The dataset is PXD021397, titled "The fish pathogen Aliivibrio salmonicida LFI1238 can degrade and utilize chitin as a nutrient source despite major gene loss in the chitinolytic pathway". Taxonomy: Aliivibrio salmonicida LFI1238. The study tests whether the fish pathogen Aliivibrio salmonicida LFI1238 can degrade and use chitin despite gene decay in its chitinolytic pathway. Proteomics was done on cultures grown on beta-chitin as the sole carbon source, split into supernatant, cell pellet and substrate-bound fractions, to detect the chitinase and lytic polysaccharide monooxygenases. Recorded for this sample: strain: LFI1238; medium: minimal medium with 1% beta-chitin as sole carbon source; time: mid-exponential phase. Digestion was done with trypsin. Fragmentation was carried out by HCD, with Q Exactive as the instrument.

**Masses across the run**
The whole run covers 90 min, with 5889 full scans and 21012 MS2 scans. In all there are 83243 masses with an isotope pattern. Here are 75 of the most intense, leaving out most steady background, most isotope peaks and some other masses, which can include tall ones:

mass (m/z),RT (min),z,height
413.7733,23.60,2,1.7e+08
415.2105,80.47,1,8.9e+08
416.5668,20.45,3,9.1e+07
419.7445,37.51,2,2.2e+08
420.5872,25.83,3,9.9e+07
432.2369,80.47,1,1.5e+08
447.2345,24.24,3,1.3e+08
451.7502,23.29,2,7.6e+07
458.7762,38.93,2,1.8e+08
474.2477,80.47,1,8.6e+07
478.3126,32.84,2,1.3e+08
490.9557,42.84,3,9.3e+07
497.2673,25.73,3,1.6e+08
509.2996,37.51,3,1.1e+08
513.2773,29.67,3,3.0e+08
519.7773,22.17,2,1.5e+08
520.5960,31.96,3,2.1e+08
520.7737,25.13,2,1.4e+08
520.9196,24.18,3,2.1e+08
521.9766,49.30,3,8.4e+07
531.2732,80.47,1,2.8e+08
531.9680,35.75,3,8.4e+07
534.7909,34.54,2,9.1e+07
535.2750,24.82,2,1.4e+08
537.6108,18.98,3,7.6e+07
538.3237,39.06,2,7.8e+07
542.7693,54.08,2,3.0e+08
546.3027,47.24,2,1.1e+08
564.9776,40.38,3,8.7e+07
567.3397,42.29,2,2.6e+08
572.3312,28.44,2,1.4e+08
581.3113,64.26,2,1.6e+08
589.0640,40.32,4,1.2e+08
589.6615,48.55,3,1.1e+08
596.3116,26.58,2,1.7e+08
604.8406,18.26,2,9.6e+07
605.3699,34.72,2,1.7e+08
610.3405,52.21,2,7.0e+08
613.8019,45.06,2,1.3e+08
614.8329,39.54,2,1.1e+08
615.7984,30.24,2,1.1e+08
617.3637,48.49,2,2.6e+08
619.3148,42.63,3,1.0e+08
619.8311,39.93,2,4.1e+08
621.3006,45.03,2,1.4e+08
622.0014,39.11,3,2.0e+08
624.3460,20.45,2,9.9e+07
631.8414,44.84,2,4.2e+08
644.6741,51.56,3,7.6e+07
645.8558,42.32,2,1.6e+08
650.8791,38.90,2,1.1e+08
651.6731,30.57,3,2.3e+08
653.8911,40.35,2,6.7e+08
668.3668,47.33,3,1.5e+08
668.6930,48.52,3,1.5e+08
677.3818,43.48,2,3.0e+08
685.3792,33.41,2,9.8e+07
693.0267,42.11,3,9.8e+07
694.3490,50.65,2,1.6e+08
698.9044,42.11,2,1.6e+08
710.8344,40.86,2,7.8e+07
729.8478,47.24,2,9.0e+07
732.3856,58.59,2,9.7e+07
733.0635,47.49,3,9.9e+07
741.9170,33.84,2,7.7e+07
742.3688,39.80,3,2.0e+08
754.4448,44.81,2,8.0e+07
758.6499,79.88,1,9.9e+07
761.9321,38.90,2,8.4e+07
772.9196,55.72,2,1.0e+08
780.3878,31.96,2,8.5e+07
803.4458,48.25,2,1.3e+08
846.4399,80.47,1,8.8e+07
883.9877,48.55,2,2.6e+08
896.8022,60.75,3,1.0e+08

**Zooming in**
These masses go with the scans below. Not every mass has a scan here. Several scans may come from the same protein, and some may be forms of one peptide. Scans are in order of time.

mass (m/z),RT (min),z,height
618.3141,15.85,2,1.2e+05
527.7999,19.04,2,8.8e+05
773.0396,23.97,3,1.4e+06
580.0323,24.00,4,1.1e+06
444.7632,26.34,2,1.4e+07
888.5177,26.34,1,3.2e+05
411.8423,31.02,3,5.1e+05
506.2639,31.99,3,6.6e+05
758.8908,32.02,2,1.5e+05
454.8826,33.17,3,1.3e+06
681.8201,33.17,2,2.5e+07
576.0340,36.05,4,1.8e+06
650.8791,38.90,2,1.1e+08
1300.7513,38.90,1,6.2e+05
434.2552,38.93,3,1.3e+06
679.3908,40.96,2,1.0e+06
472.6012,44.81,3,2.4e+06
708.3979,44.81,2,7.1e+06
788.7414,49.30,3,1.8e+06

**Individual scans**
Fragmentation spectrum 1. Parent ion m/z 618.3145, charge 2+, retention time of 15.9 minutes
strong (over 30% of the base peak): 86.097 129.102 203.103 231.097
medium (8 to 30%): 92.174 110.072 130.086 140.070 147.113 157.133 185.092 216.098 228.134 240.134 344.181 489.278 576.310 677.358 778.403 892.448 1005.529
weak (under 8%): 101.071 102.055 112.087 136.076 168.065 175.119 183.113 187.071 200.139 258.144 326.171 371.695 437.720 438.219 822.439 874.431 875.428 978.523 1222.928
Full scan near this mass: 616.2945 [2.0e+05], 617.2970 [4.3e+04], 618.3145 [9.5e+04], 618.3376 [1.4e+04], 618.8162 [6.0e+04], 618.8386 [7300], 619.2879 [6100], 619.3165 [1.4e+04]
Peak annotations: 175.119 -> y1; 489.278 -> y4; 576.310 -> y5; 677.358 -> y6; 778.403 -> y7; 892.448 -> y8; 1005.529 -> y9; 231.097 -> b2; 344.181 -> b3; 874.431 -> y8-H2O; 875.428 -> y8-NH3; 437.720 -> y8-H2O²⁺; 326.171 -> b3-H2O; 203.103 -> a2; 200.139 -> internal-LN-CO; 216.098 -> internal-NT; 228.134 -> internal-LN; 86.097 -> immonium L/I; 102.055 -> immonium E; 112.087 -> immonium R-NH3; 438.219 -> y8-H2O²⁺ 13C
Ranking:
#1 TELNTTSSLNR	secure, 99%

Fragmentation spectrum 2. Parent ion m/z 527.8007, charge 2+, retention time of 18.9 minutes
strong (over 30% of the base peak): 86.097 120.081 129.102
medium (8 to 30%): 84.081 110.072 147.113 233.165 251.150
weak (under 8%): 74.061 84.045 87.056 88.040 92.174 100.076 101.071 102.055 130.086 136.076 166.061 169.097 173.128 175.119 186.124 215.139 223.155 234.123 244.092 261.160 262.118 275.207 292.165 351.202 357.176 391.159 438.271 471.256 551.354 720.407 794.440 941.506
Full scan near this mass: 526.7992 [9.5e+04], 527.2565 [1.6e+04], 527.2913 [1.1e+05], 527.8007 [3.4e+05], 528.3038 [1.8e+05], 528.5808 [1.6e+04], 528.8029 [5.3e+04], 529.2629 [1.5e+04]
Peak annotations: 147.113 -> y1; 275.207 -> y2; 438.271 -> y3; 551.354 -> y4; 794.440 -> y6; 941.506 -> y7; 471.256 -> y7²⁺; 261.160 -> b2; 129.102 -> y1-H2O; 130.086 -> y1-NH3; 233.165 -> a2; 234.123 -> internal-FN-CO; 244.092 -> internal-NE; 262.118 -> internal-FN; 292.165 -> internal-YK; 357.176 -> internal-NEL; 391.159 -> internal-FNE; 84.045 -> immonium E-H2O; 84.081 -> immonium K-NH3; 86.097 -> immonium L/I; 87.056 -> immonium N; 102.055 -> immonium E; 120.081 -> immonium F; 136.076 -> immonium Y
Ranking:
#1 IFNELYKK	secure, 99%

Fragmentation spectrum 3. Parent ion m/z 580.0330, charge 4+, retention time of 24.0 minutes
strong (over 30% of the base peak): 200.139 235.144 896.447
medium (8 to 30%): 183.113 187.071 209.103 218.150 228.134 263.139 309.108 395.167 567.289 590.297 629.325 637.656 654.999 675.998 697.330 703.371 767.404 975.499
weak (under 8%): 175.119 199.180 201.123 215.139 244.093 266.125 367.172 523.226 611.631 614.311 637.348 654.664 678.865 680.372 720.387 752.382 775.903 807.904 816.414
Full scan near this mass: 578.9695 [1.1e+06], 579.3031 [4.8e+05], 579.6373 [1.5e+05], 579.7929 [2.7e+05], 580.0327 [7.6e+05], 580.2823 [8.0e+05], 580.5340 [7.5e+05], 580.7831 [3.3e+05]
Peak annotations: 218.150 -> y2; 629.325 -> y6; 637.348 -> y11²⁺; 611.631 -> y15³⁺; 697.330 -> y18³⁺; 228.134 -> b2; 201.123 -> y2-NH3; 200.139 -> a2; 395.167 -> internal-DAAH; 523.226 -> internal-M[+15.9949]DFL
Ranking:
#1 NIDAAHQM[+15.9949]M[+15.9949]DFLLRPENAAK	probable, 90%

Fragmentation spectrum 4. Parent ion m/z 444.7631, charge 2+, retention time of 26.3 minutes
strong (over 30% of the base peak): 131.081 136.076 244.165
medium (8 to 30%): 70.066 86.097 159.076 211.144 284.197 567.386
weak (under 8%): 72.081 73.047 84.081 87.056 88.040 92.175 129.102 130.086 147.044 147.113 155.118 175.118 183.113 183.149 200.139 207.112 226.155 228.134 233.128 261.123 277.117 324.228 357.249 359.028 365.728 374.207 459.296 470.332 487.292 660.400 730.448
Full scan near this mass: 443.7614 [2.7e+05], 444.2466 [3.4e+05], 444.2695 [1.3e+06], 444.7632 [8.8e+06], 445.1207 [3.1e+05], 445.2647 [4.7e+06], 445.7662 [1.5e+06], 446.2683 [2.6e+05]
Peak annotations: 147.113 -> y1; 244.165 -> y2; 357.249 -> y3; 470.332 -> y4; 567.386 -> y5; 284.197 -> y5²⁺; 730.448 -> y6; 365.728 -> y6²⁺; 159.076 -> b2; 129.102 -> y1-H2O; 130.086 -> y1-NH3; 226.155 -> y2-H2O; 131.081 -> a2; 183.149 -> internal-PL-CO; 211.144 -> internal-PL; 233.128 -> internal-YP-CO; 261.123 -> internal-YP; 324.228 -> internal-PLL; 374.207 -> internal-YPL; 487.292 -> internal-YPLL; 70.066 -> immonium P; 84.081 -> immonium K-NH3; 86.097 -> immonium L/I; 136.076 -> immonium Y
Ranking:
#1 SAYPLLPK	secure, 99%

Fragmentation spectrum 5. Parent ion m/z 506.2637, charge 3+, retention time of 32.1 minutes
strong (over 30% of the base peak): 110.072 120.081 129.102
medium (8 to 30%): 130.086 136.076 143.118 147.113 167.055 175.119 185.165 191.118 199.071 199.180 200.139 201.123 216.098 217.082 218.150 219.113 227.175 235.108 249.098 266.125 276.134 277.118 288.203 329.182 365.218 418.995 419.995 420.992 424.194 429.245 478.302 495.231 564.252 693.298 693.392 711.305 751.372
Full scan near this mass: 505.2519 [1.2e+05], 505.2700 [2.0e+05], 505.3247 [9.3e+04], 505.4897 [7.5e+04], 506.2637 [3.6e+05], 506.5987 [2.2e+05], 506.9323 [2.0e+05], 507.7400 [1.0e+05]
Peak annotations: 147.113 -> y1; 218.150 -> y2; 365.218 -> y3; 478.302 -> y4; 693.392 -> y6; 266.125 -> b2; 424.194 -> b4; 495.231 -> b5; 711.305 -> b7; 129.102 -> y1-H2O; 130.086 -> y1-NH3; 200.139 -> y2-H2O; 201.123 -> y2-NH3; 249.098 -> b2-NH3; 564.252 -> b6-H2O; 693.298 -> b7-H2O; 191.118 -> internal-FA-CO; 199.071 -> internal-SE-H2O; 216.098 -> internal-QS; 217.082 -> internal-SE; 219.113 -> internal-FA; 329.182 -> internal-LSQ; 110.072 -> immonium H; 120.081 -> immonium F
Ranking:
#1 HQSAASELSQLFAK	secure, 99%

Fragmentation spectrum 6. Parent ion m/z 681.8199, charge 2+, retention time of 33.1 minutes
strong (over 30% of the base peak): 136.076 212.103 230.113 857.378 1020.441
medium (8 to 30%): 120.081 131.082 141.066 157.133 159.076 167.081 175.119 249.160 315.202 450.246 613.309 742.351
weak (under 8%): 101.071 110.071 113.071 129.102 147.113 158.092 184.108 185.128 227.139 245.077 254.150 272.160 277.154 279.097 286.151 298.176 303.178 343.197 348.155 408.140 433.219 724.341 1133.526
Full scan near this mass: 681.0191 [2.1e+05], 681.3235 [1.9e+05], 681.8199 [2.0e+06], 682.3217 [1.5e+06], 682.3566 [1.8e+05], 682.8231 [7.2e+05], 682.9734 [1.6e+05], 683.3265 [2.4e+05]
Peak annotations: 175.119 -> y1; 303.178 -> y2; 450.246 -> y3; 613.309 -> y4; 742.351 -> y5; 857.378 -> y6; 1020.441 -> y7; 1133.526 -> y8; 159.076 -> b2; 230.113 -> b3; 343.197 -> b4; 158.092 -> y1-NH3; 286.151 -> y2-NH3; 433.219 -> y3-NH3; 724.341 -> y5-H2O; 141.066 -> b2-H2O; 212.103 -> b3-H2O; 131.082 -> a2; 315.202 -> a4; 157.133 -> internal-AL-CO; 185.128 -> internal-AL; 245.077 -> internal-DE; 249.160 -> internal-LY-CO; 254.150 -> internal-SAL-H2O; 272.160 -> internal-SAL; 277.154 -> internal-LY; 279.097 -> internal-YD; 408.140 -> internal-YDE; 101.071 -> immonium Q; 120.081 -> immonium F; 136.076 -> immonium Y
Ranking:
#1 ASALYDEYFQR	secure, 99%

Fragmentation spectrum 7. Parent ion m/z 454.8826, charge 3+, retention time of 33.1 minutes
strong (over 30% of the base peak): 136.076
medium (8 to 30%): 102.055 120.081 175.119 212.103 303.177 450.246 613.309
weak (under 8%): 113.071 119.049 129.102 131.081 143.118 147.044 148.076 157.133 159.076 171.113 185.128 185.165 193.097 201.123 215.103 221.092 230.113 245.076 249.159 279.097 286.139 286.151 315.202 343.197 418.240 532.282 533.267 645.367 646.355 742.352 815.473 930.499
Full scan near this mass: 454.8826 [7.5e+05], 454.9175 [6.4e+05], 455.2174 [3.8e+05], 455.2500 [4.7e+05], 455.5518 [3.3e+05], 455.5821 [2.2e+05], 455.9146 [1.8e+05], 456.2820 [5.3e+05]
The same neutral mass as scan 6, in a different charge state and at about the same time. Shared peaks include scan 6's b2, b3, b4, y1, y2, y3, y4 and y5.
Peak annotations: 175.119 -> y1; 303.177 -> y2; 450.246 -> y3; 613.309 -> y4; 742.352 -> y5; 159.076 -> b2; 230.113 -> b3; 343.197 -> b4; 286.151 -> y2-NH3; 212.103 -> b3-H2O; 131.081 -> a2; 315.202 -> a4; 157.133 -> internal-AL-CO; 185.128 -> internal-AL; 245.076 -> internal-DE; 279.097 -> internal-YD; 102.055 -> immonium E; 120.081 -> immonium F; 136.076 -> immonium Y
Ranking:
#1 ASALYDEYFQR	secure, 99%
Likely interfering peptide: YGLVDAVLNKRD/3 at m/z 454.92, with 221.092 -> b2; 418.240 -> y3; 532.282 -> y4; 645.367 -> y5; 815.473 -> y7; 930.499 -> y8

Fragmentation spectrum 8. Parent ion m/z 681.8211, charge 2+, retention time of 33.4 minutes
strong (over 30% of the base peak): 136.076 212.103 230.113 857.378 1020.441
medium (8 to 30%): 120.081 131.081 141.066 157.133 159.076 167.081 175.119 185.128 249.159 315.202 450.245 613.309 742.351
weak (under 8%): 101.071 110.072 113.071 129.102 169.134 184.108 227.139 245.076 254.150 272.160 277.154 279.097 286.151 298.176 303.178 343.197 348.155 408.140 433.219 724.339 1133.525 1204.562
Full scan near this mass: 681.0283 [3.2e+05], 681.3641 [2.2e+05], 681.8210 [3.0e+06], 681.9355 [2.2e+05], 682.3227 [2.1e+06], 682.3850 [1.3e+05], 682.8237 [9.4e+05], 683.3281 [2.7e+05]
The same neutral mass as scan 7, in a different charge state and at about the same time. Shared peaks include scan 7's b2, b3, b4, y1, y2, y3, y4 and y5.
Peak annotations: 175.119 -> y1; 303.178 -> y2; 450.245 -> y3; 613.309 -> y4; 742.351 -> y5; 857.378 -> y6; 1020.441 -> y7; 1133.525 -> y8; 1204.562 -> y9; 159.076 -> b2; 230.113 -> b3; 343.197 -> b4; 286.151 -> y2-NH3; 433.219 -> y3-NH3; 724.339 -> y5-H2O; 141.066 -> b2-H2O; 212.103 -> b3-H2O; 131.081 -> a2; 315.202 -> a4; 157.133 -> internal-AL-CO; 185.128 -> internal-AL; 245.076 -> internal-DE; 249.159 -> internal-LY-CO; 254.150 -> internal-SAL-H2O; 272.160 -> internal-SAL; 277.154 -> internal-LY; 279.097 -> internal-YD; 408.140 -> internal-YDE; 101.071 -> immonium Q; 120.081 -> immonium F; 136.076 -> immonium Y
Ranking:
#1 ASALYDEYFQR	secure, 99%

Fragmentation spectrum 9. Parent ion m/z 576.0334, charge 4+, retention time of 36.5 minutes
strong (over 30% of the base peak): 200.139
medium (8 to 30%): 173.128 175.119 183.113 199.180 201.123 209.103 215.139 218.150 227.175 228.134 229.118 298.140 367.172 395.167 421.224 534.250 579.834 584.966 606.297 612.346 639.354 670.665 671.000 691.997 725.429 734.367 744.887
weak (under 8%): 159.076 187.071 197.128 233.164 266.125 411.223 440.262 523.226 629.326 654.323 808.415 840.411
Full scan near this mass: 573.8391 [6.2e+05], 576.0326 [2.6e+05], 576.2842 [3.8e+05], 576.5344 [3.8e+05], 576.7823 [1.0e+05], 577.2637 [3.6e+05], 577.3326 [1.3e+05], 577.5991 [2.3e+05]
Peak annotations: 218.150 -> y2; 629.326 -> y6; 579.834 -> y10²⁺; 840.411 -> y14²⁺; 606.297 -> y15³⁺; 691.997 -> y18³⁺; 228.134 -> b2; 201.123 -> y2-NH3; 808.415 -> y14-CH4SO²⁺; 200.139 -> a2; 395.167 -> internal-DAAH
Ranking:
#1 NIDAAHQM[+15.9949]MDFLLRPENAAK	uncertain, 45%
#2 NIDAAHQMM[+15.9949]DFLLRPENAAK	uncertain, 40%
The peaks do not settle the modification site.

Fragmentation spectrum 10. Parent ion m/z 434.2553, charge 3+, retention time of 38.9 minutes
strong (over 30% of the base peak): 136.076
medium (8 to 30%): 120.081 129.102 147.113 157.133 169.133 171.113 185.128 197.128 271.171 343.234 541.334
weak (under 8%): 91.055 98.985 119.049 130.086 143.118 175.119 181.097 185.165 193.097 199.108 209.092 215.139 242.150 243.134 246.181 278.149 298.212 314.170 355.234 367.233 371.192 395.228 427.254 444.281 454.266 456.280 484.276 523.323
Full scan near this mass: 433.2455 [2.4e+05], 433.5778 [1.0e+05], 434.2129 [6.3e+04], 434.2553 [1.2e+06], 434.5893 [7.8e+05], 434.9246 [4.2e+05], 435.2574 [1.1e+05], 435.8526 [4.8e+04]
Peak annotations: 147.113 -> y1; 246.181 -> y2; 343.234 -> y3; 444.281 -> y4; 541.334 -> y5; 271.171 -> y5²⁺; 185.128 -> b2; 298.212 -> b3; 427.254 -> b4; 129.102 -> y1-H2O; 130.086 -> y1-NH3; 523.323 -> y5-H2O; 157.133 -> a2; 143.118 -> internal-IG-CO; 169.133 -> internal-PV-CO; 171.113 -> internal-IG; 181.097 -> internal-PT-H2O; 197.128 -> internal-PV; 199.108 -> internal-PT; 215.139 -> internal-LE-CO; 243.134 -> internal-LE; 314.170 -> internal-ALE; 395.228 -> internal-PTPV; 136.076 -> immonium Y
Ranking:
#1 IALEIGYPTPVK	secure, 99%

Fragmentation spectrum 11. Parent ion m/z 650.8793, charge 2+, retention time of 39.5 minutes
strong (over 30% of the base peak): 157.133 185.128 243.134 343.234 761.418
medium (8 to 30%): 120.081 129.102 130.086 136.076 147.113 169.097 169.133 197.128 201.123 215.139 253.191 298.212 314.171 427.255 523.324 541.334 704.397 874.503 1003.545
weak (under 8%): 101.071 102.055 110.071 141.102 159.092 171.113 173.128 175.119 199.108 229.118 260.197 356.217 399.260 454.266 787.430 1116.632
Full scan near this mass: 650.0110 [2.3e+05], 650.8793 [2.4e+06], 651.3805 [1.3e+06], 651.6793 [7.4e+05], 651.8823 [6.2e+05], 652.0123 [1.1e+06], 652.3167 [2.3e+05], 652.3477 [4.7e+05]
Same neutral mass as scan 10, at another charge. Shared peaks include scan 10's b2, b3, b4, y1, y3 and y5.
Peak annotations: 147.113 -> y1; 343.234 -> y3; 541.334 -> y5; 704.397 -> y6; 761.418 -> y7; 874.503 -> y8; 1003.545 -> y9; 1116.632 -> y10; 185.128 -> b2; 298.212 -> b3; 427.255 -> b4; 129.102 -> y1-H2O; 130.086 -> y1-NH3; 523.324 -> y5-H2O; 157.133 -> a2; 399.260 -> a4; 169.133 -> internal-PV-CO; 171.113 -> internal-IG; 197.128 -> internal-PV; 199.108 -> internal-PT; 215.139 -> internal-LE-CO; 243.134 -> internal-LE; 314.171 -> internal-ALE; 356.217 -> internal-LEI; 102.055 -> immonium E; 136.076 -> immonium Y
Ranking:
#1 IALEIGYPTPVK	secure, 99%

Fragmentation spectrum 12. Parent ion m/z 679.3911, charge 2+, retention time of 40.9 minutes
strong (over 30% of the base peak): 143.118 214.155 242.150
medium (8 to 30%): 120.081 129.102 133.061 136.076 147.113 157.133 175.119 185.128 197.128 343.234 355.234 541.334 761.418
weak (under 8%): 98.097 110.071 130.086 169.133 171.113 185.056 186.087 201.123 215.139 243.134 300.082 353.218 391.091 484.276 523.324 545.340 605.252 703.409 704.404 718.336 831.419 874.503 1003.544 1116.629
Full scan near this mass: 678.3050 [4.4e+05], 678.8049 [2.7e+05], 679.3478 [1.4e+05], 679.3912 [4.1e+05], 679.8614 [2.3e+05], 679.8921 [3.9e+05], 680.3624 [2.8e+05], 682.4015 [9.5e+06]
Against scan 10, the neutral mass is about 57.02 Da heavier. Recurring here: that scan's y1, y3 and y5. Shifted by that mass: scan 10's b2 to 242.150, b3 to 355.234, b4 to 484.276.
Peak annotations: 147.113 -> y1; 343.234 -> y3; 541.334 -> y5; 704.404 -> y6; 761.418 -> y7; 874.503 -> y8; 1003.544 -> y9; 1116.629 -> y10; 171.113 -> b1; 242.150 -> b2; 355.234 -> b3; 484.276 -> b4; 129.102 -> y1-H2O; 130.086 -> y1-NH3; 523.324 -> y5-H2O; 143.118 -> a1; 214.155 -> a2; 157.133 -> internal-AL-CO; 169.133 -> internal-PV-CO; 185.128 -> internal-AL; 197.128 -> internal-PV; 215.139 -> internal-LE-CO; 243.134 -> internal-LE; 136.076 -> immonium Y
Ranking:
#1 [+57.0215]-IALEIGYPTPVK	probable, 85%

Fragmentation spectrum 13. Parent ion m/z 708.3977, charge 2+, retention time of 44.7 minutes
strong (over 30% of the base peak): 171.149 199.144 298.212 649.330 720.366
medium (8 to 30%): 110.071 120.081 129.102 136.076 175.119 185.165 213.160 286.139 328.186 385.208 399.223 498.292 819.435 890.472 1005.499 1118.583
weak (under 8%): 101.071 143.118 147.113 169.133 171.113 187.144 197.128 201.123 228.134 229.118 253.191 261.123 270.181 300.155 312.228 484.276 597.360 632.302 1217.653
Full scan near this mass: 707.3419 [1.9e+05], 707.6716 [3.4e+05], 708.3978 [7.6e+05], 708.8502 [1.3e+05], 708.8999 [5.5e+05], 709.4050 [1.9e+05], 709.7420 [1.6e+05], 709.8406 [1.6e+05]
Peak annotations: 175.119 -> y1; 649.330 -> y5; 720.366 -> y6; 819.435 -> y7; 890.472 -> y8; 1005.499 -> y9; 1118.583 -> y10; 1217.653 -> y11; 199.144 -> b2; 298.212 -> b3; 597.360 -> b6; 632.302 -> y5-NH3; 171.149 -> a2; 143.118 -> internal-AV-CO; 171.113 -> internal-AV; 185.165 -> internal-VL-CO; 201.123 -> internal-LD-CO; 213.160 -> internal-VL; 229.118 -> internal-LD; 261.123 -> internal-PY; 286.139 -> internal-DAV; 300.155 -> internal-LDA; 312.228 -> internal-VVL; 328.186 -> internal-VLD; 399.223 -> internal-VLDA; 136.076 -> immonium Y
Ranking:
#1 VVVLDAVAPYVDR	secure, 99%

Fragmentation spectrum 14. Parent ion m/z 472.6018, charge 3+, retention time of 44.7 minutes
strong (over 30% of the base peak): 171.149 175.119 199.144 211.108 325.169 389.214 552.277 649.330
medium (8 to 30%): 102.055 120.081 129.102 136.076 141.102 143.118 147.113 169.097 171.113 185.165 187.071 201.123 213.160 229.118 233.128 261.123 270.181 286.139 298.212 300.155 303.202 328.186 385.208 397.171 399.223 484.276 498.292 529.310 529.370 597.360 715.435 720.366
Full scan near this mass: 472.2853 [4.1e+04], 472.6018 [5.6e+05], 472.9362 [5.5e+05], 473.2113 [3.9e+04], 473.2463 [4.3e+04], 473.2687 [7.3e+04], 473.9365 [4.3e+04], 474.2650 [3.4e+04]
Same neutral mass as scan 13, in a different charge state and at about the same time. The peaks in common include that scan's b2, b3, b6, y1, y5 and y6.
Peak annotations: 175.119 -> y1; 389.214 -> y3; 552.277 -> y4; 649.330 -> y5; 325.169 -> y5²⁺; 720.366 -> y6; 199.144 -> b2; 298.212 -> b3; 597.360 -> b6; 171.149 -> a2; 141.102 -> internal-AP-CO; 143.118 -> internal-AV-CO; 169.097 -> internal-AP; 171.113 -> internal-AV; 185.165 -> internal-VL-CO; 187.071 -> internal-DA; 201.123 -> internal-LD-CO; 213.160 -> internal-VL; 229.118 -> internal-LD; 233.128 -> internal-PY-CO; 261.123 -> internal-PY; 286.139 -> internal-DAV; 300.155 -> internal-LDA; 328.186 -> internal-VLD; 399.223 -> internal-VLDA; 136.076 -> immonium Y
Ranking:
#1 VVVLDAVAPYVDR	secure, 99%

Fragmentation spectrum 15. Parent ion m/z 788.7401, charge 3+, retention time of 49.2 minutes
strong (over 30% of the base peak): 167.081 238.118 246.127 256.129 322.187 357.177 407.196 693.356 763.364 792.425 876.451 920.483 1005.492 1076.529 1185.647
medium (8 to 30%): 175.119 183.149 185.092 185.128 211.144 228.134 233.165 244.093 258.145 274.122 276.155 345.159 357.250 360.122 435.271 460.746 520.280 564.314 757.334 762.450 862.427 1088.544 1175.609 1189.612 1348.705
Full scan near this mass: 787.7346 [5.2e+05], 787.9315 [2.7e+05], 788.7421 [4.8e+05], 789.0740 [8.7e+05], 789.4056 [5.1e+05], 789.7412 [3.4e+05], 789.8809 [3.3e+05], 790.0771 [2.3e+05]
Peak annotations: 276.155 -> y2; 407.196 -> y3; 520.280 -> y4; 763.364 -> y6; 876.451 -> y7; 1005.492 -> y8; 1076.529 -> y9; 1189.612 -> y10; 185.128 -> b2; 322.187 -> b3; 435.271 -> b4; 564.314 -> b5; 693.356 -> b6; 792.425 -> b7; 920.483 -> b8; 460.746 -> b8²⁺; 1175.609 -> b11; 258.145 -> y2-H2O; 167.081 -> internal-PS-H2O; 185.092 -> internal-PS; 228.134 -> internal-VQ; 238.118 -> internal-PSA-H2O; 244.093 -> internal-NE; 256.129 -> internal-PSA; 357.177 -> internal-EVQ
Ranking:
#1 IAHLEEVQPSALAELNEIMEK	secure, 99%

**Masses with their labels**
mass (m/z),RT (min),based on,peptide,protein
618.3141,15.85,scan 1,TELNTTSSLNR,Exported protein (B6EQP5)
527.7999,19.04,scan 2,IFNELYKK,Exported protein (B6EQP5)
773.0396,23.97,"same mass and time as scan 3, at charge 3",NIDAAHQM[+15.9949]M[+15.9949]DFLLRPENAAK,potD
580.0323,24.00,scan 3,NIDAAHQM[+15.9949]M[+15.9949]DFLLRPENAAK,potD
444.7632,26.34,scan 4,SAYPLLPK,potD
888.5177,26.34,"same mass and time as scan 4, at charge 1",SAYPLLPK,potD
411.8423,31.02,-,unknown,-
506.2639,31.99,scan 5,HQSAASELSQLFAK,RNA psedouridine synthase (B6EJ96)
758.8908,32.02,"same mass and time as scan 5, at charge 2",HQSAASELSQLFAK,RNA psedouridine synthase (B6EJ96)
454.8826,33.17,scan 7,ASALYDEYFQR,potD
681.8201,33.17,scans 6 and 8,ASALYDEYFQR,potD
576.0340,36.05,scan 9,NIDAAHQM[+15.9949]MDFLLRPENAAK (site uncertain),potD
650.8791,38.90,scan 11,IALEIGYPTPVK,potD
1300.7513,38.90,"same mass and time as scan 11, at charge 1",IALEIGYPTPVK,potD
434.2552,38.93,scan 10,IALEIGYPTPVK,potD
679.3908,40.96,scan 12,[+57.0215]-IALEIGYPTPVK,potD
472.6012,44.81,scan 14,VVVLDAVAPYVDR,Exported protein (B6EQP5)
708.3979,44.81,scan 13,VVVLDAVAPYVDR,Exported protein (B6EQP5)
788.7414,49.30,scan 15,IAHLEEVQPSALAELNEIMEK,fliG

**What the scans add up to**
- Scans 1, 2, 13 and 14: 3 peptides of Exported protein (VSAL_II0268, B6EQP5). These scans cover residues 70-90 and 265-275 of its 301 residues.
- Scans 3, 4, 6, 7, 8, 9, 10, 11 and 12: 4 peptides of Putrescine-binding periplasmic protein (potD, B6ELV1). These scans cover residues 266-305 and 332-342 of its 347 residues.